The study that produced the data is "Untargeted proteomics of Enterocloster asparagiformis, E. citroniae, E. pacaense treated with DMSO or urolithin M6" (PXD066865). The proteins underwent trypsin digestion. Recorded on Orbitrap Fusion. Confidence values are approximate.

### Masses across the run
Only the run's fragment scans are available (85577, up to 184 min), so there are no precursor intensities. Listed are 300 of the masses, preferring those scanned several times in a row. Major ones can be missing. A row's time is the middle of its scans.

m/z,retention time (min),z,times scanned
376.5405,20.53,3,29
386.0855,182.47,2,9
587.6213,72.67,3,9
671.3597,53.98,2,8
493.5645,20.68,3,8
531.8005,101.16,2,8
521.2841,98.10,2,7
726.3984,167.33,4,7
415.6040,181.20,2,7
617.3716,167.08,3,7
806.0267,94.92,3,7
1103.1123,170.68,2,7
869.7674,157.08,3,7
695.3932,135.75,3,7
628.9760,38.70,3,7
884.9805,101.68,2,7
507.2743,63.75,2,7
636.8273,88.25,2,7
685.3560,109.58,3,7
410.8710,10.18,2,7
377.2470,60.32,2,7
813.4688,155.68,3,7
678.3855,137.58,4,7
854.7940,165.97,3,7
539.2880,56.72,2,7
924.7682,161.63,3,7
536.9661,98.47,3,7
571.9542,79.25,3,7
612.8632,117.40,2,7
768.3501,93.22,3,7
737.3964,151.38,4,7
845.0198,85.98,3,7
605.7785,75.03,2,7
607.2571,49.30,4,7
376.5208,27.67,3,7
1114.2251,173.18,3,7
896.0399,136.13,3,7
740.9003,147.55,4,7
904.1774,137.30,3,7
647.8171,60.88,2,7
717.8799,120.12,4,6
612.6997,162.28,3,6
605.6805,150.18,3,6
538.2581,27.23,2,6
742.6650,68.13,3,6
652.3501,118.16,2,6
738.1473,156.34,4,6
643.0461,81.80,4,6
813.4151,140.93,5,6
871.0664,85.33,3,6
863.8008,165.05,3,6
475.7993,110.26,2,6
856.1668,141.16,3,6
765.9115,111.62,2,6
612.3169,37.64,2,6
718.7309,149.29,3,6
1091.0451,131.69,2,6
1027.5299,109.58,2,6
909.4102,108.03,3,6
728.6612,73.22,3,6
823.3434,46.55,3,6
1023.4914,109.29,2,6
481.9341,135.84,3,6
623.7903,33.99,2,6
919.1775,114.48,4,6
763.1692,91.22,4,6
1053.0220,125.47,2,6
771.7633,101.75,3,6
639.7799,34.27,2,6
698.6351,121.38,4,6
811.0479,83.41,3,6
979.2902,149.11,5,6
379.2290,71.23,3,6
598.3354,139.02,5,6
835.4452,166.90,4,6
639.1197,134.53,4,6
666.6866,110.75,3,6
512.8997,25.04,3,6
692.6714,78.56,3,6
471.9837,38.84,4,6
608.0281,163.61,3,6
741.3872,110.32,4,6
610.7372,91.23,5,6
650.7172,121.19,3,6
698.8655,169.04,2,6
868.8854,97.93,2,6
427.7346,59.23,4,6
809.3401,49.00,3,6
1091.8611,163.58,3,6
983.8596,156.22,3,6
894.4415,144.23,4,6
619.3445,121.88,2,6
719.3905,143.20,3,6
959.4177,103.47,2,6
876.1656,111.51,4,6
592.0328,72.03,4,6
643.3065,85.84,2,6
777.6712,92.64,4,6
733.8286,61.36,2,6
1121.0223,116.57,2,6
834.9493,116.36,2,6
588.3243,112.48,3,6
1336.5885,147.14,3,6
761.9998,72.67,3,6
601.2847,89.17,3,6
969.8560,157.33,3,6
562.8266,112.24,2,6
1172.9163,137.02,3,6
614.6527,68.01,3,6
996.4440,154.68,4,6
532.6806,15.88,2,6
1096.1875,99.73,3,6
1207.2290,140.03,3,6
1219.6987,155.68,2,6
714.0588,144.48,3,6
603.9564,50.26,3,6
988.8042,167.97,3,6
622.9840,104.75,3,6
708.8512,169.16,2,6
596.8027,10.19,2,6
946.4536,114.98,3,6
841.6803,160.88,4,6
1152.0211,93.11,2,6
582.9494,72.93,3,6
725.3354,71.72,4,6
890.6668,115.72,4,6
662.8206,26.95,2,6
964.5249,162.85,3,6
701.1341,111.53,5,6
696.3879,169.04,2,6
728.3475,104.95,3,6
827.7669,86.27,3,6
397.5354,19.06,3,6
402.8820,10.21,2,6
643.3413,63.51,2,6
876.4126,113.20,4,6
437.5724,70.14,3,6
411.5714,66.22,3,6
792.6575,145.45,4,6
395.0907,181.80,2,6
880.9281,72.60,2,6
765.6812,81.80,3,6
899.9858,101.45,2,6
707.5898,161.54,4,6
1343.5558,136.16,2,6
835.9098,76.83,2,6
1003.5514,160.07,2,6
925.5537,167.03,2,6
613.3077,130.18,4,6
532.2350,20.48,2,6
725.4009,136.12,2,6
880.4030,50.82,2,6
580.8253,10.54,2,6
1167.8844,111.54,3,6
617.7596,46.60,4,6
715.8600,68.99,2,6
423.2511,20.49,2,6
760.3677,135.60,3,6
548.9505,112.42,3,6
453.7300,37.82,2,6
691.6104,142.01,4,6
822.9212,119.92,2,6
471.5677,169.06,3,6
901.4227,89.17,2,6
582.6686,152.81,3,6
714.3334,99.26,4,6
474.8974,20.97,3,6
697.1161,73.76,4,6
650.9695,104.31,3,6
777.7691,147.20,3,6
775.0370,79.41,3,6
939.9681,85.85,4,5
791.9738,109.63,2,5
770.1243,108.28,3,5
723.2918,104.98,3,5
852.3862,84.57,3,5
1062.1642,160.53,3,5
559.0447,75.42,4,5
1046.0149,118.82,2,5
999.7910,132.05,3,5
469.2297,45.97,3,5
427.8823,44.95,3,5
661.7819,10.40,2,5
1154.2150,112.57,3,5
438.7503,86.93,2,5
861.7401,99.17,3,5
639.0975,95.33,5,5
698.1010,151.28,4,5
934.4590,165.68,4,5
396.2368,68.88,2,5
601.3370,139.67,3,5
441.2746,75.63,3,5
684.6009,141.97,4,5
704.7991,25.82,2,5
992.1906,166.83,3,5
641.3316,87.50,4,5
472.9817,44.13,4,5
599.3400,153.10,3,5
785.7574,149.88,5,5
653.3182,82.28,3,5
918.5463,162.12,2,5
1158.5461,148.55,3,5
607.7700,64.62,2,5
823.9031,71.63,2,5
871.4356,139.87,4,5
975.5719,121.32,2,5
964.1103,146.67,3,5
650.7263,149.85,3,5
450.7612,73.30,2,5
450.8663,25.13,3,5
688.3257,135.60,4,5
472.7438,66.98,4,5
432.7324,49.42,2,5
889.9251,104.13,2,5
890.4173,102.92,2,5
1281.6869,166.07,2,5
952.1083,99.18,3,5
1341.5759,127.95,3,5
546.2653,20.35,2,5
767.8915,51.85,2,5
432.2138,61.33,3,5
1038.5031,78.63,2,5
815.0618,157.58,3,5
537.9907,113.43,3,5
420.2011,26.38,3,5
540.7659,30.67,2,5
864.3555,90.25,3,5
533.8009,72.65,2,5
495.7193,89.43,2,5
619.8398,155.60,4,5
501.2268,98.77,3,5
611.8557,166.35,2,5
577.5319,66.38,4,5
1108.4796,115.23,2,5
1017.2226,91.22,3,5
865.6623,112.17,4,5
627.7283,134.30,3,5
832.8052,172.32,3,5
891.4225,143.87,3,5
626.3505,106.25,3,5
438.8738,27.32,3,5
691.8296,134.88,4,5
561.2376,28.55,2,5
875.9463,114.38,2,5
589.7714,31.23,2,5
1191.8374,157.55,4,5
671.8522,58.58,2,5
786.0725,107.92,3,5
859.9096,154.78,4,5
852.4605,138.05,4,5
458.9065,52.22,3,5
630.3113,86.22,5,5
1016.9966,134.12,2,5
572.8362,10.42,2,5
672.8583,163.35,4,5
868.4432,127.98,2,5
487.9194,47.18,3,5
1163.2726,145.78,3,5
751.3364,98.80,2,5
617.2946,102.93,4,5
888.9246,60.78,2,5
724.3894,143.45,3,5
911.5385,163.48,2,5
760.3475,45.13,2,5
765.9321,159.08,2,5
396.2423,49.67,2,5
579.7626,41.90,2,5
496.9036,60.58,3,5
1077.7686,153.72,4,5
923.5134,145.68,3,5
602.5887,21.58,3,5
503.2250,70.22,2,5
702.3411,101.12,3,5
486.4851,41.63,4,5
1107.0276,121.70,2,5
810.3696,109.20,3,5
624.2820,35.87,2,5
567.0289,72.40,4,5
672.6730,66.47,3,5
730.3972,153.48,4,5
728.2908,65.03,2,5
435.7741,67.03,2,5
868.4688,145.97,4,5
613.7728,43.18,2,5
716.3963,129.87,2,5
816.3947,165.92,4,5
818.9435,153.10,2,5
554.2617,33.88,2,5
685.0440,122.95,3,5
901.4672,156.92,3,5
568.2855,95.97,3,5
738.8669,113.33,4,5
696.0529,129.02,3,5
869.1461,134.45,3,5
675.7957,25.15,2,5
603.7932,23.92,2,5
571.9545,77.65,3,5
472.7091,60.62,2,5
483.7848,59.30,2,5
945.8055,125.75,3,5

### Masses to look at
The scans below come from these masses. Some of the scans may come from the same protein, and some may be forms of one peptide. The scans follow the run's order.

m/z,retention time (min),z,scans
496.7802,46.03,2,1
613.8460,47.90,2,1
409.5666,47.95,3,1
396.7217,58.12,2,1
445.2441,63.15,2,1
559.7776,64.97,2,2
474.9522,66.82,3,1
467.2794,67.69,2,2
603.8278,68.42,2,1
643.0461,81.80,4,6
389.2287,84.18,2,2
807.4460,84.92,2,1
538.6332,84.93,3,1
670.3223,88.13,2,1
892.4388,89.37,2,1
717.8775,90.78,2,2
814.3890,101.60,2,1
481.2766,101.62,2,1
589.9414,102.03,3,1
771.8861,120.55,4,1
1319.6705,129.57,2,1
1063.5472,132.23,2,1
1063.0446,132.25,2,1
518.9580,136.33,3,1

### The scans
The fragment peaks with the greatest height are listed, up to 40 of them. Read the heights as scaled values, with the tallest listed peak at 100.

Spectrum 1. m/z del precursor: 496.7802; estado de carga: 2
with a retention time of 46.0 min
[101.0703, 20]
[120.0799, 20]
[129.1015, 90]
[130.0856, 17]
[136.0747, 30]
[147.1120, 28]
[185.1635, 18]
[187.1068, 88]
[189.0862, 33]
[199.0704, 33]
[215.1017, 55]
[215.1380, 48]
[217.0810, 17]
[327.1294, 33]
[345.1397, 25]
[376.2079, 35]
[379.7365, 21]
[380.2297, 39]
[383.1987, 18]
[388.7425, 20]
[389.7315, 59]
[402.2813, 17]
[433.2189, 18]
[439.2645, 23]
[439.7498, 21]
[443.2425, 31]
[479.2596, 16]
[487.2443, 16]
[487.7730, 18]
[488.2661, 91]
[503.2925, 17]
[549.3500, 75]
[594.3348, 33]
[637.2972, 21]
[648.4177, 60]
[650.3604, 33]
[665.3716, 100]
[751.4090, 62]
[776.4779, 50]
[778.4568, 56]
Peptide call: DVIAQYRK
Match confidence: 99%
From: Argininosuccinate lyase (argH, C0D5X5, [Clostridium] asparagiforme)
Labelled peaks:
665.3716: y5
488.2661: precursor-NH3(2+)
129.1015: y1-H2O
187.1068: a2
389.7315: y6(2+)
778.4568: y6
215.1017: b2
594.3348: y4
136.0747: imm(Y)
147.1120: y1
439.2645: y7(2+)
101.0703: imm(Q)
487.7730: precursor-H2O(2+)
130.0856: y1-NH3

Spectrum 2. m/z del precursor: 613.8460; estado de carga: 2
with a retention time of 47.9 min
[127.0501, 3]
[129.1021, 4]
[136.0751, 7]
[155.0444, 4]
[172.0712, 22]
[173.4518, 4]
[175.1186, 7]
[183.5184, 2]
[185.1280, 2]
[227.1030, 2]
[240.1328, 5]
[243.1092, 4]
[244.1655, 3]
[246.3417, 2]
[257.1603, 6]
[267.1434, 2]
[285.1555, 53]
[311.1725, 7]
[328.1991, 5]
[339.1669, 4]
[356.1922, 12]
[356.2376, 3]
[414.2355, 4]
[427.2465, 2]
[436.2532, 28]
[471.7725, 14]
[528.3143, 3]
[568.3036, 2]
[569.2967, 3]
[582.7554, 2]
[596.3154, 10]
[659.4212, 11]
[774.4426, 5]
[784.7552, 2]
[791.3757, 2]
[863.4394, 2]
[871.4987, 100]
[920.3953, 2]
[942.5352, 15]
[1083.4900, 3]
Peptide call: GNLAPDSAVVKR
Match confidence: 99%
From: Dihydroxy-acid dehydratase (ilvD, A0ABV1D699, Enterocloster hominis)
Labelled peaks:
871.4987: y8
285.1555: b3
436.2532: y8(2+)
172.0712: b2
942.5352: y9
471.7725: y9(2+)
356.1922: b4
659.4212: y6
175.1186: y1
257.1603: a3
328.1991: a4
774.4426: y7
155.0444: b2-NH3
339.1669: b4-NH3
569.2967: int(PDSAVV)
528.3143: y10(2+)
185.1280: int(LA)
427.2465: y8-H2O(2+)
267.1434: b3-H2O

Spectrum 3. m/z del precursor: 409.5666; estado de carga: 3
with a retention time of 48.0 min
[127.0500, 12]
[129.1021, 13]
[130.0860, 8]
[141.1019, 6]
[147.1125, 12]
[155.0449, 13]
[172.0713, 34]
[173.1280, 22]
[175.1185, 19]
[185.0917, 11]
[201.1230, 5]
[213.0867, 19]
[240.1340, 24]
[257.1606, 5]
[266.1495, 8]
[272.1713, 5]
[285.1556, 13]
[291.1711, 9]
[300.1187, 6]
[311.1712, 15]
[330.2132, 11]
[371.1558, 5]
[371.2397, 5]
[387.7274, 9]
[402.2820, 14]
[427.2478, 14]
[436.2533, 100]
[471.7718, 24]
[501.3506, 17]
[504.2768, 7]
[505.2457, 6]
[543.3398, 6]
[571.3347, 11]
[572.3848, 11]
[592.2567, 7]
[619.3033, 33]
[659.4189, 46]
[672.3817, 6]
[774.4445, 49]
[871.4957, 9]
The same neutral mass as scan 2, at another charge and at about the same time. The peaks in common include that scan's b2, b3, y1, y6, y7, y8, y8(2+) and y9(2+).
Peptide call: GNLAPDSAVVKR
Match confidence: 99%
From: Dihydroxy-acid dehydratase (ilvD, A0ABV1D699, Enterocloster hominis)
Labelled peaks:
436.2533: y8(2+)
774.4445: y7
659.4189: y6
172.0713: b2
471.7718: y9(2+)
213.0867: int(PD)
175.1185: y1
501.3506: y4
402.2820: y3
427.2478: y8-H2O(2+)
285.1556: b3
155.0449: b2-NH3
330.2132: y6(2+)
185.0917: int(PD-CO)
572.3848: y5
871.4957: y8
387.7274: y7(2+)
300.1187: int(PDS)
371.1558: int(APDS)
257.1606: a3

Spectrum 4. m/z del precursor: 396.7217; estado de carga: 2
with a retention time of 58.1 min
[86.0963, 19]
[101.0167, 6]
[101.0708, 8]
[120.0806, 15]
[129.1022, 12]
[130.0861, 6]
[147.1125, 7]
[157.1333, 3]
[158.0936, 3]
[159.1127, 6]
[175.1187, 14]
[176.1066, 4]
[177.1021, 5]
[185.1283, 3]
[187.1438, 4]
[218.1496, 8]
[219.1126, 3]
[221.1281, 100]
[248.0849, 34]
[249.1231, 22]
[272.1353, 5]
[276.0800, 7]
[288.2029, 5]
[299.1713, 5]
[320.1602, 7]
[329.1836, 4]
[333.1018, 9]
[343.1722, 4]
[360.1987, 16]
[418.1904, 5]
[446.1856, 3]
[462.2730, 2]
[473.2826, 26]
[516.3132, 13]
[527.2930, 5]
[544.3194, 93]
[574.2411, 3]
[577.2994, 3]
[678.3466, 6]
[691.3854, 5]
Peptide call: TFALANR
Match confidence: 99%
From: Dihydroorotate dehydrogenase (pyrD, C0D4A7, [Clostridium] asparagiforme)
Labelled peaks:
221.1281: a2
544.3194: y5
473.2826: y4
249.1231: b2
86.0963: imm(L/I)
360.1987: y3
120.0806: imm(F)
175.1187: y1
320.1602: b3
272.1353: y2-NH3
299.1713: int(LAN)
691.3854: y6
527.2930: y5-NH3
343.1722: y3-NH3
185.1283: int(AL)
158.0936: y1-NH3
219.1126: int(FA)
157.1333: int(AL-CO)

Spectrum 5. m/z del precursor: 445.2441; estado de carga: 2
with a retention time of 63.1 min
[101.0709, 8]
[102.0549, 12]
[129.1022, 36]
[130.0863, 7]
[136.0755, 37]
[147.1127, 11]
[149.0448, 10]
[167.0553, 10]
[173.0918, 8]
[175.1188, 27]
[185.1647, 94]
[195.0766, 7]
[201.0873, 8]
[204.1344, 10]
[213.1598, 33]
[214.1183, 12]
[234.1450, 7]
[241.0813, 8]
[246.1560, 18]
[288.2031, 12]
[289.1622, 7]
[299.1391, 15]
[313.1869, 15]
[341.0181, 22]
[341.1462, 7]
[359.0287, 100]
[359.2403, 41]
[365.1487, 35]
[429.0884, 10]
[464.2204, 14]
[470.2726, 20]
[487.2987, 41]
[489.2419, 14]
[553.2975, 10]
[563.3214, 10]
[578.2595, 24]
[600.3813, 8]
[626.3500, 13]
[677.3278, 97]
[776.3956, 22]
Peptide call: IVVNVC[+58.0055]GK
Match confidence: 90%
From: Dihydroorotate dehydrogenase (pyrD, C0D4A7, [Clostridium] asparagiforme)
Labelled peaks:
677.3278: y6
185.1647: a2
129.1022: y1-H2O
365.1487: y3
213.1598: b2
578.2595: y5
776.3956: y7
313.1869: int(VVN)
464.2204: y4
147.1127: y1
204.1344: y2
130.0863: y1-NH3

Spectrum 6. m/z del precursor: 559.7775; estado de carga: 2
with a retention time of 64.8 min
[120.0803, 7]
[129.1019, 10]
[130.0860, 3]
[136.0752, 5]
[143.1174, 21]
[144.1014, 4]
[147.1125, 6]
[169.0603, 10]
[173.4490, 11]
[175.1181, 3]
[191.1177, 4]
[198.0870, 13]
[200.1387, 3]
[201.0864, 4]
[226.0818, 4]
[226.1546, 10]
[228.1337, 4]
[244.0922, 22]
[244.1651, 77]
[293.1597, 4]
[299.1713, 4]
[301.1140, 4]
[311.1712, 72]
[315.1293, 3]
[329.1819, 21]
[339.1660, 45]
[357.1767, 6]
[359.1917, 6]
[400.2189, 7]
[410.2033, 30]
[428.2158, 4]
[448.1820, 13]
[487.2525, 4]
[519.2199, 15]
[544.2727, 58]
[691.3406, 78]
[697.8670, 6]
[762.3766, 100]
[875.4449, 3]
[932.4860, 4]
Peptide call: EGGIAFGQDPK
Match confidence: 99%
From: Dihydroorotate dehydrogenase (pyrD, C0D4A7, [Clostridium] asparagiforme)
Labelled peaks:
762.3766: y7
691.3406: y6
244.1651: y2
544.2727: y5
339.1660: b4-H2O
410.2033: b5-H2O
244.0922: b3
329.1819: a4
448.1820: int(FGQD)
129.1019: y1-H2O
169.0603: b2-H2O
226.1546: y2-H2O
120.0803: imm(F)
400.2189: a5
147.1125: y1
359.1917: y3
357.1767: b4
226.0818: b3-H2O
301.1140: int(GQD)
228.1337: int(GGI)
299.1713: int(GGIA)
428.2158: b5
487.2525: y4
932.4860: y9
130.0860: y1-NH3

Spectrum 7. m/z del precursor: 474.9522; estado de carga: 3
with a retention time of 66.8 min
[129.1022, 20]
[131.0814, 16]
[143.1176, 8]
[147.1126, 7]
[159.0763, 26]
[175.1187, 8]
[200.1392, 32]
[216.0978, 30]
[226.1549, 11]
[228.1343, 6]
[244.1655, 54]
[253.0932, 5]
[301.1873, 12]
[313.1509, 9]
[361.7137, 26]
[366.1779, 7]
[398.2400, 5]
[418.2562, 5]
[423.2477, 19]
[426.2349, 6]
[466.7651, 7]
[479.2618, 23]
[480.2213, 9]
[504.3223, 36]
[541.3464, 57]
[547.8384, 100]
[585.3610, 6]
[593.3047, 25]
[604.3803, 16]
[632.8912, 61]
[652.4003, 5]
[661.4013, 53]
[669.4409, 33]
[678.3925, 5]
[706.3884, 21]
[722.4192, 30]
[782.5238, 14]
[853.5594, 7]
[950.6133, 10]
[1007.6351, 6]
Peptide call: TGGLSGPAIKPVAVR
Match confidence: 99%
From: Dihydroorotate dehydrogenase (pyrD, C0D4A7, [Clostridium] asparagiforme)
Labelled peaks:
547.8384: y11(2+)
632.8912: y13(2+)
541.3464: y5
661.4013: y14(2+)
504.3223: y10(2+)
669.4409: y6
216.0978: b3
159.0763: b2
604.3803: y12(2+)
131.0814: a2
782.5238: y7
226.1549: int(KP)
950.6133: y9
313.1509: int(SGPA)
175.1187: y1
853.5594: y8
1007.6351: y10
652.4003: y14-H2O(2+)
Probably co-isolated: NIHDLIPK (2+), giving y1 147.1126, b2 228.1343, y2 244.1655, b4 480.2213, y5 585.3610, b5 593.3047, b6 706.3884, y6 722.4192

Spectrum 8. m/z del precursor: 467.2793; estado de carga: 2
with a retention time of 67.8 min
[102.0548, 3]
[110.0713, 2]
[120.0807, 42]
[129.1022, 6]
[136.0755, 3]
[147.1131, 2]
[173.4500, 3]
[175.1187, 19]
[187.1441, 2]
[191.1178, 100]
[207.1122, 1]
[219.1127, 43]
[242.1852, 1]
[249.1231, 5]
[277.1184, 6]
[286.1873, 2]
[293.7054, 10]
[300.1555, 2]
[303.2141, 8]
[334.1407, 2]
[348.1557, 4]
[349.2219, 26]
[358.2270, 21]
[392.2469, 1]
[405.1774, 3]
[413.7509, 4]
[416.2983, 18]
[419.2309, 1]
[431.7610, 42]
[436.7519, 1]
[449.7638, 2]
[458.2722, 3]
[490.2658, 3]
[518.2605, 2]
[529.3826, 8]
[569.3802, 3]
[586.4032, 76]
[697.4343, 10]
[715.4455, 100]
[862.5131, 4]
Peptide call: AFEGLLKR
Match confidence: 99%
From: Rubrerythrin (CLOSTASPAR_06789, C0DBY2, [Clostridium] asparagiforme)
Labelled peaks:
715.4455: y6
191.1178: a2
586.4032: y5
219.1127: b2
120.0807: imm(F)
431.7610: y7(2+)
349.2219: y6-H2O(2+)
358.2270: y6(2+)
175.1187: y1
416.2983: y3
697.4343: y6-H2O
293.7054: y5(2+)
529.3826: y4
303.2141: y2
277.1184: int(FE)
249.1231: int(FE-CO)
862.5131: y7
348.1557: b3
405.1774: b4
490.2658: a5
458.2722: precursor-H2O(2+)
102.0548: imm(E)
569.3802: y5-NH3
334.1407: int(FEG)
286.1873: y2-NH3
300.1555: int(EGL)
518.2605: b5
242.1852: int(LK)

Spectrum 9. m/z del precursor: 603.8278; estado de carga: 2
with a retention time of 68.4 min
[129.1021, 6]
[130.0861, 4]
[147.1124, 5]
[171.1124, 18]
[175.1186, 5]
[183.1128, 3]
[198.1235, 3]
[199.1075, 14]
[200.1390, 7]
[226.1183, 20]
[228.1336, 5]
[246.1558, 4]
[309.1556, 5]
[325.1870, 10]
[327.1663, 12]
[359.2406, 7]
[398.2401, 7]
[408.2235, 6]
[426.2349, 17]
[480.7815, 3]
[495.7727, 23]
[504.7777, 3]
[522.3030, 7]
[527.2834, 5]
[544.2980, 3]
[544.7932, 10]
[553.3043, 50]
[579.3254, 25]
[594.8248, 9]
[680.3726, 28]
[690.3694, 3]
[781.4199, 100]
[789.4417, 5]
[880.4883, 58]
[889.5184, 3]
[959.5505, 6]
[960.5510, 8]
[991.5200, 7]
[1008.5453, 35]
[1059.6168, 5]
Peptide call: TPQVTTGYLAR
Match confidence: 99%
From: Dihydroxy-acid dehydratase (ilvD, A0ABV1D699, Enterocloster hominis)
Labelled peaks:
781.4199: y7
880.4883: y8
553.3043: y10(2+)
1008.5453: y9
680.3726: y6
579.3254: y5
495.7727: y9-H2O(2+)
226.1183: int(PQ)
171.1124: a2
426.2349: b4
199.1075: b2
327.1663: b3
544.7932: y10-NH3(2+)
325.1870: int(PQV)
594.8248: precursor-H2O(2+)
991.5200: y9-NH3
398.2401: a4
522.3030: y4
359.2406: y3
200.1390: int(QV-CO)
408.2235: b4-H2O
228.1336: int(QV)
175.1186: y1
309.1556: b3-H2O
527.2834: b5
246.1558: y2
504.7777: y9(2+)
198.1235: int(PQ-CO)
544.2980: y10-H2O(2+)

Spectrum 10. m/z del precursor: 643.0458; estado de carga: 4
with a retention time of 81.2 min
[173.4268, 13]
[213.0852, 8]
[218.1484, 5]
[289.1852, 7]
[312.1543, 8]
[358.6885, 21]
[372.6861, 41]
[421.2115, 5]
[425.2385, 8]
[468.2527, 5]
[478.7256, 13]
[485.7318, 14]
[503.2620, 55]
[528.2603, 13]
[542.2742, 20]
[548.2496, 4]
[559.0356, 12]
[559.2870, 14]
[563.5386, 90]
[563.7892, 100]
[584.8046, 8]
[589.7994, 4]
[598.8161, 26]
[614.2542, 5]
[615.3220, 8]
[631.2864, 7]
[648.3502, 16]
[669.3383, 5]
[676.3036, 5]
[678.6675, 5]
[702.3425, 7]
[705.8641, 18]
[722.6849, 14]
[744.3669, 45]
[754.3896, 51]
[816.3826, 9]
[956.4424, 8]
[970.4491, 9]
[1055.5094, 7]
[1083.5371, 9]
Peptide call: no confident match

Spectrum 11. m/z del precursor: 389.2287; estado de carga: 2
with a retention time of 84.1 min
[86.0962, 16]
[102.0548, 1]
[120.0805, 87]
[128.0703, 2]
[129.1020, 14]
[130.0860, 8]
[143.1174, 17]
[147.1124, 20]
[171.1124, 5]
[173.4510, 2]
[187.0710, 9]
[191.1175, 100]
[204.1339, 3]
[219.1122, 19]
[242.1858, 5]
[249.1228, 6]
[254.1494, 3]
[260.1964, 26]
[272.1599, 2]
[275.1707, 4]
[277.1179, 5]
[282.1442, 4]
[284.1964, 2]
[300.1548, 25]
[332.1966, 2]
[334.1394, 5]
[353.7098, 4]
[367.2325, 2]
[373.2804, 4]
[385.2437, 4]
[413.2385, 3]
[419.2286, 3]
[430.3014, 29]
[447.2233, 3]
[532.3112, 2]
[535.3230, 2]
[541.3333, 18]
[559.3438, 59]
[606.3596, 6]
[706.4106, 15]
Compared with scan 8, the neutral mass is about 156.10 Da lighter. The peaks in common include that scan's b2. Moved by the same mass: that scan's y2 to 147.1124 (y1 here), y3 to 260.1964 (y2 here), y4 to 373.2804 (y3 here), y5 to 430.3014 (y4 here), y6 to 559.3438 (y5 here).
Peptide call: AFEGLLK
Match confidence: 99%
From: Rubrerythrin (CLOSTASPAR_06789, C0DBY2, [Clostridium] asparagiforme)
Labelled peaks:
191.1175: a2
120.0805: imm(F)
559.3438: y5
430.3014: y4
260.1964: y2
300.1548: int(EGL)
147.1124: y1
219.1122: b2
541.3333: y5-H2O
143.1174: int(GL-CO)
86.0962: imm(L/I)
706.4106: y6
129.1020: y1-H2O
187.0710: int(EG)
130.0860: y1-NH3
249.1228: int(FE-CO)
334.1394: int(FEG)
277.1179: int(FE)
171.1124: int(GL)
242.1858: y2-H2O
353.7098: y6(2+)
373.2804: y3
282.1442: int(EGL-H2O)
447.2233: int(FEGL)
413.2385: int(EGLL)
284.1964: int(GLL)
102.0548: imm(E)

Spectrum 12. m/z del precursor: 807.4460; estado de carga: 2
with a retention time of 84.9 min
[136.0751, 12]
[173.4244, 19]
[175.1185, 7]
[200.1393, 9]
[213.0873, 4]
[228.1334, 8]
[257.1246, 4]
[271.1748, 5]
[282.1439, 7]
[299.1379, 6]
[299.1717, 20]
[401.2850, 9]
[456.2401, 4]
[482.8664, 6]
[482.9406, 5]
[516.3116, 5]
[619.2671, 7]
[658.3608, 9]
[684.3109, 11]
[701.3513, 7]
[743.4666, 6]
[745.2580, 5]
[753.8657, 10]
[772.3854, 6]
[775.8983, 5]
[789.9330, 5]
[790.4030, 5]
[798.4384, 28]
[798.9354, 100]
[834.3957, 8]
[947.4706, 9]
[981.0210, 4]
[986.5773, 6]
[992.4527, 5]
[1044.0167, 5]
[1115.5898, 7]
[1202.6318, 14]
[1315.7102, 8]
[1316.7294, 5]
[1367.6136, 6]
Peptide call: QGILSEQDKVDIIR
Match confidence: 99%
From: Argininosuccinate lyase (argH, C0D5X5, [Clostridium] asparagiforme)
Labelled peaks:
798.9354: precursor-NH3(2+)
798.4384: precursor-H2O(2+)
299.1717: b3
1202.6318: y10
658.3608: y11(2+)
401.2850: y3
1315.7102: y11
1115.5898: y9
175.1185: y1
282.1439: b3-NH3
743.4666: y6
986.5773: y8
516.3116: y4
271.1748: a3

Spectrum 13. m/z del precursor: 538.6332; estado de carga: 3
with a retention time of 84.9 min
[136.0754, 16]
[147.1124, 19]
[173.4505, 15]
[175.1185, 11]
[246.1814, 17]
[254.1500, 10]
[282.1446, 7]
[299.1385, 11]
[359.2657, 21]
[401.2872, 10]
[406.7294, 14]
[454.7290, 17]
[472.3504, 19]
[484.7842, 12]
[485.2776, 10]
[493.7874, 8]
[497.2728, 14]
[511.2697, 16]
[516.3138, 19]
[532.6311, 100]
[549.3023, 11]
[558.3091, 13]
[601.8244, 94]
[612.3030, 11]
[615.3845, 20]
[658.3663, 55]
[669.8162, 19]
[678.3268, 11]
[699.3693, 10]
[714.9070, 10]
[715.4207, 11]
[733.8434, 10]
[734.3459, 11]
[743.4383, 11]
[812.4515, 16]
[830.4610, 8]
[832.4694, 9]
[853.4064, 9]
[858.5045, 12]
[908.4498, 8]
The same neutral mass as scan 12, at another charge and at about the same time. Recurring here: scan 12's y1, y3, y4 and y11(2+).
Peptide call: QGILSEQDKVDIIR
Match confidence: 99%
From: Argininosuccinate lyase (argH, C0D5X5, [Clostridium] asparagiforme)
Labelled peaks:
532.6311: precursor-H2O(3+)
601.8244: y10(2+)
658.3663: y11(2+)
615.3845: y5
516.3138: y4
558.3091: y9(2+)
484.7842: y8-H2O(2+)
858.5045: y7
549.3023: y9-H2O(2+)
175.1185: y1
714.9070: y12(2+)
401.2872: y3
485.2776: y8-NH3(2+)
853.4064: b8-H2O
493.7874: y8(2+)
282.1446: b3-NH3

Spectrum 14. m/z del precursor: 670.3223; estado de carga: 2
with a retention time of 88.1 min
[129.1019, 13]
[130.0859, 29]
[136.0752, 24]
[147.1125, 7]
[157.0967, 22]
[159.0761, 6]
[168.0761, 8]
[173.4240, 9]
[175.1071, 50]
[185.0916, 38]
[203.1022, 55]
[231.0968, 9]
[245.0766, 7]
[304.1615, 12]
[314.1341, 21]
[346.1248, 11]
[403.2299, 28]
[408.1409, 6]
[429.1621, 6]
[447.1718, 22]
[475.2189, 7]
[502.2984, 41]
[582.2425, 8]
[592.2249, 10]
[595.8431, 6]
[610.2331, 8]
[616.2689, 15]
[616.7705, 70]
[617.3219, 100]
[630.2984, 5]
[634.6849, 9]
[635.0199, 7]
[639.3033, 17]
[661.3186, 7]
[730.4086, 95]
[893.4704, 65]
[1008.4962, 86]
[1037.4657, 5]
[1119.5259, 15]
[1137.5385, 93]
Peptide call: TTEDYIDVVER
Match confidence: 98%
From: Dihydroorotate dehydrogenase (pyrD, C0D4A7, [Clostridium] asparagiforme)
Labelled peaks:
617.3219: y5
730.4086: y6
1137.5385: y9
1008.4962: y8
893.4704: y7
203.1022: b2
175.1071: a2
502.2984: y4
185.0916: b2-H2O
403.2299: y3
136.0752: imm(Y)
447.1718: b4
314.1341: b3-H2O
1119.5259: y9-H2O
304.1615: y2
346.1248: int(TED)
592.2249: b5-H2O
231.0968: int(TE)
582.2425: a5
610.2331: b5
245.0766: int(ED)
661.3186: precursor-H2O(2+)
429.1621: b4-H2O
408.1409: int(EDY)

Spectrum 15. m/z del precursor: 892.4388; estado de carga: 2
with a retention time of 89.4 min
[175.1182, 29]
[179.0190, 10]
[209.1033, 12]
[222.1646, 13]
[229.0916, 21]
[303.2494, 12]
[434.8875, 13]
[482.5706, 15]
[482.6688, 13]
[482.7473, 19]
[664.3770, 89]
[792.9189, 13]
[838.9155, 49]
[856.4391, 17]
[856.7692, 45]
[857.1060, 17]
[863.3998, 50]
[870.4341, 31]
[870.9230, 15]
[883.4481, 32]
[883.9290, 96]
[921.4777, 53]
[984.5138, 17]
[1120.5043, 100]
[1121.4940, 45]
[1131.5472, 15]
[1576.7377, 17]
Peptide call: RGFTNATDAADYLVNR
Match confidence: 60%
From: Argininosuccinate lyase (argH, C0D5X5, [Clostridium] asparagiforme), if the peptide is right
Labelled peaks:
1120.5043: b11
883.9290: precursor-NH3(2+)
664.3770: y5
921.4777: y8
863.3998: b8
175.1182: y1

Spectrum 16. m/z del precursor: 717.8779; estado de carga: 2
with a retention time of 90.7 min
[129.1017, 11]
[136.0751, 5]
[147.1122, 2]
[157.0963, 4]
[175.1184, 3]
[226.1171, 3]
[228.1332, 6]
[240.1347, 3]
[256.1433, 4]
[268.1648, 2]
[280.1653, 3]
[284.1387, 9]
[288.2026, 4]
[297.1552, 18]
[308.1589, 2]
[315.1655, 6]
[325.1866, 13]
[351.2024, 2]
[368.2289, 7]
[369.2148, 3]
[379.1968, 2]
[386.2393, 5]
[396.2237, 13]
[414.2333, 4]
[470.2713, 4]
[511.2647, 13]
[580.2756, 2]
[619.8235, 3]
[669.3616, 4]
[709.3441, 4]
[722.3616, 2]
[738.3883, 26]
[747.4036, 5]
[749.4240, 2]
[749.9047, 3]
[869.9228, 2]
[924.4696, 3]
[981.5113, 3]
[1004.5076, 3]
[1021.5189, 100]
Peptide call: GVASVPWPGNPTPR
Match confidence: 99%
From: Dihydroorotate dehydrogenase (pyrD, C0D4A7, [Clostridium] asparagiforme)
Labelled peaks:
1021.5189: y9
738.3883: y7
297.1552: b4-H2O
396.2237: b5-H2O
511.2647: y9(2+)
129.1017: a2
284.1387: int(PW)
228.1332: b3
315.1655: b4
386.2393: a5
256.1433: int(PW-CO)
414.2333: b5
157.0963: b2
470.2713: y4
924.4696: y8
175.1184: y1

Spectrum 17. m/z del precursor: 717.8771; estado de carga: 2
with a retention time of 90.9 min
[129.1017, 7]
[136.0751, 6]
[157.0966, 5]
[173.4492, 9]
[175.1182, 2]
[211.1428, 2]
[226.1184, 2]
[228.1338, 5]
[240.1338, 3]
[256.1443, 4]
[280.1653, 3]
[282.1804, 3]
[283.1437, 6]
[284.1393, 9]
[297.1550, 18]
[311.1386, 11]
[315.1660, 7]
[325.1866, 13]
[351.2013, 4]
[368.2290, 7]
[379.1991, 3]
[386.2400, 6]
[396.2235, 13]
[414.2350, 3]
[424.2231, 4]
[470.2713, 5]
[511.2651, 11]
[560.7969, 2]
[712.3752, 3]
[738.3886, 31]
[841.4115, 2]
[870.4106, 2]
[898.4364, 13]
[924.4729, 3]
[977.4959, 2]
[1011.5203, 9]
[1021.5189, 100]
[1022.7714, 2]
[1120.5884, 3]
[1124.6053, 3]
The same precursor as scan 16 and at about the same time. Recurring here: scan 16's b4, b5, y1, y4, y7, y8, y9 and y9(2+).
Peptide call: GVASVPWPGNPTPR
Match confidence: 99%
From: Dihydroorotate dehydrogenase (pyrD, C0D4A7, [Clostridium] asparagiforme)
Labelled peaks:
1021.5189: y9
738.3886: y7
297.1550: b4-H2O
396.2235: b5-H2O
511.2651: y9(2+)
284.1393: int(PW)
129.1017: a2
315.1660: b4
386.2400: a5
470.2713: y4
157.0966: b2
228.1338: b3
256.1443: int(PW-CO)
414.2350: b5
924.4729: y8
1120.5884: y10
560.7969: y10(2+)
175.1182: y1

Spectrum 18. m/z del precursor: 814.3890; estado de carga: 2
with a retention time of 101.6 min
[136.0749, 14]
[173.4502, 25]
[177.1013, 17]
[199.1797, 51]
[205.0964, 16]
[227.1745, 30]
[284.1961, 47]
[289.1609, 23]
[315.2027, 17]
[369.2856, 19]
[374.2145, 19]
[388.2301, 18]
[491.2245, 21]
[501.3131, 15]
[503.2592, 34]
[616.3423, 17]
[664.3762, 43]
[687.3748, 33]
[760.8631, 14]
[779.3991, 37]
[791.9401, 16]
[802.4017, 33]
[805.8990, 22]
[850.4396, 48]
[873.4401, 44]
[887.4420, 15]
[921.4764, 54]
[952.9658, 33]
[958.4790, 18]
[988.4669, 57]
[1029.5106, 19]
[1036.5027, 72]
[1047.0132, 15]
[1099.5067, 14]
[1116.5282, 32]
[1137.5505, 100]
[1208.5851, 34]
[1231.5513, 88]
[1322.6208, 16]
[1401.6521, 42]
Peptide call: GFTNATDAADYLVNR
Match confidence: 99%
From: Argininosuccinate lyase (argH, C0D5X5, [Clostridium] asparagiforme)
Labelled peaks:
1137.5505: y10
1036.5027: y9
921.4764: y8
850.4396: y7
664.3762: y5
779.3991: y6
1208.5851: y11
289.1609: y2
491.2245: b5
388.2301: y3
177.1013: a2
1322.6208: y12
205.0964: b2
501.3131: y4
136.0749: imm(Y)
Probably co-isolated: LIGIDQDADAIEAAGR (2+), giving b2 227.1745, b3 284.1961, y4 374.2145, y5 503.2592, y6 616.3423, y7 687.3748, y8 802.4017, y9 873.4401, y10 988.4669, y11 1116.5282, y12 1231.5513, y14 1401.6521

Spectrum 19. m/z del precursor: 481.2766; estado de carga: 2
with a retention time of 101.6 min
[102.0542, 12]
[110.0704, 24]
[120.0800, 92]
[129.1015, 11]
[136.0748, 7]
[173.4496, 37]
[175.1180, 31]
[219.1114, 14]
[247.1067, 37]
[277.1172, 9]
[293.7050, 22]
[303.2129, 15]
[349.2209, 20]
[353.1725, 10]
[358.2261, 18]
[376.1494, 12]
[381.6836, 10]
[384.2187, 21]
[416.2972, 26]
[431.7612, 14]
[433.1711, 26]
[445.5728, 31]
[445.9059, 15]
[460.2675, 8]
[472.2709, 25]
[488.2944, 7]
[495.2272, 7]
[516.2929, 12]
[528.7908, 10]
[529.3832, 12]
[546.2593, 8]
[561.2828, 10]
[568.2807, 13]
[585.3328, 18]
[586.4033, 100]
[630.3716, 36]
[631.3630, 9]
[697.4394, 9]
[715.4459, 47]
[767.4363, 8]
Compared with scan 8, the neutral mass is about 27.99 Da heavier. Shared peaks include scan 8's y2, y3, y4, y5, y5(2+), y6, y6(2+) and y7(2+). Moved by the same mass: scan 8's b2 to 247.1067, b3 to 376.1494, b4 to 433.1711, b5 to 546.2593.
Peptide call: [+27.9949]-AFEGLLKR
Match confidence: 90%
From: Rubrerythrin (CLOSTASPAR_06789, C0DBY2, [Clostridium] asparagiforme)
Labelled peaks:
586.4033: y5
120.0800: imm(F)
715.4459: y6
247.1067: b2
175.1180: y1
416.2972: y3
433.1711: b4
472.2709: precursor-H2O(2+)
293.7050: y5(2+)
349.2209: y6-H2O(2+)
358.2261: y6(2+)
303.2129: y2
219.1114: a2
431.7612: y7(2+)
529.3832: y4
376.1494: b3
102.0542: imm(E)
277.1172: int(FE)
697.4394: y6-H2O
546.2593: b5

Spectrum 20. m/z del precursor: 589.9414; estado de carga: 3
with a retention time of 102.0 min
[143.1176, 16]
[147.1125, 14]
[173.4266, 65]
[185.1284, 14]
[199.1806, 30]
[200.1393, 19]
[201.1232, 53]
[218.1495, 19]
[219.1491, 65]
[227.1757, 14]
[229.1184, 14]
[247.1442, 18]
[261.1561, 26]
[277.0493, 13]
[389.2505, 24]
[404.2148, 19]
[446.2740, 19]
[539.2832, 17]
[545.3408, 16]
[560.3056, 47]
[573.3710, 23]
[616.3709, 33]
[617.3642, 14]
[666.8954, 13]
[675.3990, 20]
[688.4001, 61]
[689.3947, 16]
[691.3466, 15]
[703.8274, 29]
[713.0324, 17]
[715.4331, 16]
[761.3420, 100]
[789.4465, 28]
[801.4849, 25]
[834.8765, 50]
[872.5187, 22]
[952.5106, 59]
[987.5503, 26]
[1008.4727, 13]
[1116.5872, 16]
Peptide call: VFDC[+58.0055]EEDAIDAIKGGK
Match confidence: 90%
From: Dihydroxy-acid dehydratase (ilvD, A0ABV1D699, Enterocloster hominis)
Labelled peaks:
761.3420: y14(2+)
219.1491: a2
688.4001: y7
201.1232: int(ID-CO)
834.8765: y15(2+)
703.8274: y13(2+)
261.1561: y3
987.5503: y10
801.4849: y8
389.2505: y4
573.3710: y6
872.5187: y9
247.1442: b2
1116.5872: y11
185.1284: int(AI)
147.1125: y1
229.1184: int(ID)
277.0493: int(DC[+58.0055])

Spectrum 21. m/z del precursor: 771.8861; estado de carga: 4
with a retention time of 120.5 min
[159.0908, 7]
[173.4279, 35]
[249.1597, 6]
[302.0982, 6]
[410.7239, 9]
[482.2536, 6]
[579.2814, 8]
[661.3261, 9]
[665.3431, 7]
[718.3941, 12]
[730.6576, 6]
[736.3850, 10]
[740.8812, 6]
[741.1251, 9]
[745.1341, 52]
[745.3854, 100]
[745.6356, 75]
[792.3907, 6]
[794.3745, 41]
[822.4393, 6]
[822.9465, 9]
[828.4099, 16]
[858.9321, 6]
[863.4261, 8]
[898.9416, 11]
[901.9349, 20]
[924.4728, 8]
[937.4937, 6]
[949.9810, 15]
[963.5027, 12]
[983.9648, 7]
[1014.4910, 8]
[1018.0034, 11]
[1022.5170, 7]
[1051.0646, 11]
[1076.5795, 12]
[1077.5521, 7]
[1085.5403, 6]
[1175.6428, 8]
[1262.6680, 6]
Peptide call: no reliable match

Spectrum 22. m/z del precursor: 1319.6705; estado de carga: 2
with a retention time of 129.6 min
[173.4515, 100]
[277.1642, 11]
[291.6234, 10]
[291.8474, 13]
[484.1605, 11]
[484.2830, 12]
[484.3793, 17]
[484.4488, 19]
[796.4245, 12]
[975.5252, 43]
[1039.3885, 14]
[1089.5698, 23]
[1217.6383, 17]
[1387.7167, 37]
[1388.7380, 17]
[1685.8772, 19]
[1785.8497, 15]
Peptide call: IAETYGGM[+15.9949]INAIGLQNPGIDVFTAR via the M+1 peak
Match confidence: 60%
From: Dihydroorotate dehydrogenase (pyrD, C0D4A7, [Clostridium] asparagiforme), if the peptide is right
Labelled peaks:
975.5252: y9
1387.7167: y13
1089.5698: y10
1685.8772: y16
1217.6383: y11

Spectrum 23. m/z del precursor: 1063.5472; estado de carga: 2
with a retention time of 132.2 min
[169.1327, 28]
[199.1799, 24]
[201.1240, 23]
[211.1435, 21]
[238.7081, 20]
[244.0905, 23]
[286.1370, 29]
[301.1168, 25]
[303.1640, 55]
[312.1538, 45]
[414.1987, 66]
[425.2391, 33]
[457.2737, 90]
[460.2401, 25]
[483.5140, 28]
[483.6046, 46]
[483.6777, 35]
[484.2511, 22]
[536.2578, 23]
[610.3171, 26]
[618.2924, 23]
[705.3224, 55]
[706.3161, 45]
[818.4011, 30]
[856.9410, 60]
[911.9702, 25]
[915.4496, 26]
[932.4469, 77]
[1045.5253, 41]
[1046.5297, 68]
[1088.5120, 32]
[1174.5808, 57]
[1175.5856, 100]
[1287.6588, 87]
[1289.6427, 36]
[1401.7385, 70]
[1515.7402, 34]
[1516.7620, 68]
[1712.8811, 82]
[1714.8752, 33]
Peptide call: LGDQPVDLLEINISC[+58.0055]PNVK via the M+1 peak
Match confidence: 90%
From: Dihydroorotate dehydrogenase (pyrD, C0D4A7, [Clostridium] asparagiforme)
Labelled peaks:
1175.5856: y10 isotope
457.2737: y4
1287.6588: y11
932.4469: y8
1046.5297: y9 isotope
414.1987: b4
1174.5808: y10
705.3224: y6
312.1538: int(PVD)
1045.5253: y9
425.2391: int(PVDL)
818.4011: y7
286.1370: b3
610.3171: b6
911.9702: y16-NH3(2+)
618.2924: y5

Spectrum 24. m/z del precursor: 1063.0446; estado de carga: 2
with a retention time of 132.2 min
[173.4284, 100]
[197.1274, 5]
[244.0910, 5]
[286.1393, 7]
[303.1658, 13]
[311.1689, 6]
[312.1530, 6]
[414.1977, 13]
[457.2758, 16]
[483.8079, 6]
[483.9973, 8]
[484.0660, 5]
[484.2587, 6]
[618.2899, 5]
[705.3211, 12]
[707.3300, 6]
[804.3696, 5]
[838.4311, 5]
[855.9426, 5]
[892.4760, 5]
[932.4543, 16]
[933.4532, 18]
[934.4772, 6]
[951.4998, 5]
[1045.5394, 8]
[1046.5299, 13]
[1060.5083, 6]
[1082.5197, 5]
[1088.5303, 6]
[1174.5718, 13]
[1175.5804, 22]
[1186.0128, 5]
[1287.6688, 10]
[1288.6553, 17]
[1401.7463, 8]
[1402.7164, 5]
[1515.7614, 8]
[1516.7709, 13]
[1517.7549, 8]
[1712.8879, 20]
Peptide call: LGDQPVDLLEINISC[+58.0055]PNVK
Match confidence: 90%
From: Dihydroorotate dehydrogenase (pyrD, C0D4A7, [Clostridium] asparagiforme)
Labelled peaks:
933.4532: y8 isotope
932.4543: y8
457.2758: y4
1174.5718: y10
414.1977: b4
1516.7709: y13 isotope
705.3211: y6
1287.6688: y11
1045.5394: y9
1515.7614: y13
286.1393: b3
312.1530: int(PVD)
707.3300: b7-H2O
311.1689: int(PNV)
934.4772: b9-NH3
951.4998: b9
618.2899: y5
838.4311: b8

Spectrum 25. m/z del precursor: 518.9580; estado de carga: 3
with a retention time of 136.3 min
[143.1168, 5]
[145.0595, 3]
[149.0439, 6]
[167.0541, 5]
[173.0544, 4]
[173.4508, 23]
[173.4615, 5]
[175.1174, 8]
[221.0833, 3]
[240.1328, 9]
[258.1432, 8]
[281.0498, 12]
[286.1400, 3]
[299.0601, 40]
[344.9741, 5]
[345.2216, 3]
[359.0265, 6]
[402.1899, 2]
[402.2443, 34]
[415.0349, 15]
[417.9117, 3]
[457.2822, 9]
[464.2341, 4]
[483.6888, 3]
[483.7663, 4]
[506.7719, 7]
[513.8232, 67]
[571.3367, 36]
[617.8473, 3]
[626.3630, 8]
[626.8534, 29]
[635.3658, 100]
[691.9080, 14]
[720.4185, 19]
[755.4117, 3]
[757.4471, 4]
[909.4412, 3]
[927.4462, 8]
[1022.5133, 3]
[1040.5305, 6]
Peptide call: N[+0.9840]GIQDIRELIGAVR
Match confidence: 99%
From: Dihydroorotate dehydrogenase (pyrD, C0D4A7, [Clostridium] asparagiforme)
Labelled peaks:
635.3658: y11(2+)
513.8232: y9(2+)
571.3367: y10(2+)
402.2443: y4
626.8534: y11-NH3(2+)
720.4185: y13(2+)
691.9080: y12(2+)
457.2822: y8(2+)
927.4462: b8
258.1432: a3
175.1174: y1
626.3630: y11-H2O(2+)
1040.5305: b9
173.0544: b2
757.4471: y7
464.2341: b8(2+)
286.1400: b3
909.4412: b8-H2O
145.0595: a2
1022.5133: b9-H2O
345.2216: y3

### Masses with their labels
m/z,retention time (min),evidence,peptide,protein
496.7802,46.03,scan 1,DVIAQYRK,argH
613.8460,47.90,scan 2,GNLAPDSAVVKR,ilvD
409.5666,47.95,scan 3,GNLAPDSAVVKR,ilvD
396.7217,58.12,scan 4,TFALANR,pyrD
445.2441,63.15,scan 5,IVVNVC[+58.0055]GK,pyrD
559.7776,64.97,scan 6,EGGIAFGQDPK,pyrD
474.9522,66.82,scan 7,TGGLSGPAIKPVAVR,pyrD
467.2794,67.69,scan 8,AFEGLLKR,Rubrerythrin (C0DBY2)
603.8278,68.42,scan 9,TPQVTTGYLAR,ilvD
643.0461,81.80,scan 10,not assigned,-
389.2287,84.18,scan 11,AFEGLLK,Rubrerythrin (C0DBY2)
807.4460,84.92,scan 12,QGILSEQDKVDIIR,argH
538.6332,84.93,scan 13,QGILSEQDKVDIIR,argH
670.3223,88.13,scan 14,TTEDYIDVVER,pyrD
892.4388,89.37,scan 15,RGFTNATDAADYLVNR (uncertain),"argH, if the peptide is right"
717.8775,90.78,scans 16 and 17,GVASVPWPGNPTPR,pyrD
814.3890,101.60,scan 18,GFTNATDAADYLVNR,argH
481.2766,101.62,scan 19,[+27.9949]-AFEGLLKR,Rubrerythrin (C0DBY2)
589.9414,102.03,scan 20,VFDC[+58.0055]EEDAIDAIKGGK,ilvD
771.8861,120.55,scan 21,not assigned,-
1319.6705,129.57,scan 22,IAETYGGM[+15.9949]INAIGLQNPGIDVFTAR via the M+1 peak (uncertain),"pyrD, if the peptide is right"
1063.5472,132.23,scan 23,LGDQPVDLLEINISC[+58.0055]PNVK via the M+1 peak,pyrD
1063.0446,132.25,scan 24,LGDQPVDLLEINISC[+58.0055]PNVK,pyrD
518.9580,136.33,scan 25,N[+0.9840]GIQDIRELIGAVR,pyrD

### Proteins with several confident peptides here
- Scans 1, 12, 13 and 18: 3 peptides of Argininosuccinate lyase (argH, C0D5X5, [Clostridium] asparagiforme). These scans cover residues 47-60, 364-378 and 448-455 of its 459 residues. Scan 15 may belong here too.
- Scans 2, 3, 9 and 20: 3 peptides of Dihydroxy-acid dehydratase (ilvD, A0ABV1D699, Enterocloster hominis). These scans cover residues 378-389, 405-420 and 527-537 of its 554 residues.
- Scans 4, 5, 6, 7, 14, 16, 17, 23, 24 and 25: 8 peptides of Dihydroorotate dehydrogenase (pyrD, C0D4A7, [Clostridium] asparagiforme). These scans cover residues 54-67, 104-152, 212-233 and 296-309 of its 309 residues. Scan 22 may belong here too.
- Scans 8, 11 and 19: 2 peptides of Rubrerythrin (CLOSTASPAR_06789, C0DBY2, [Clostridium] asparagiforme). These scans cover residues 106-113 of its 116 residues.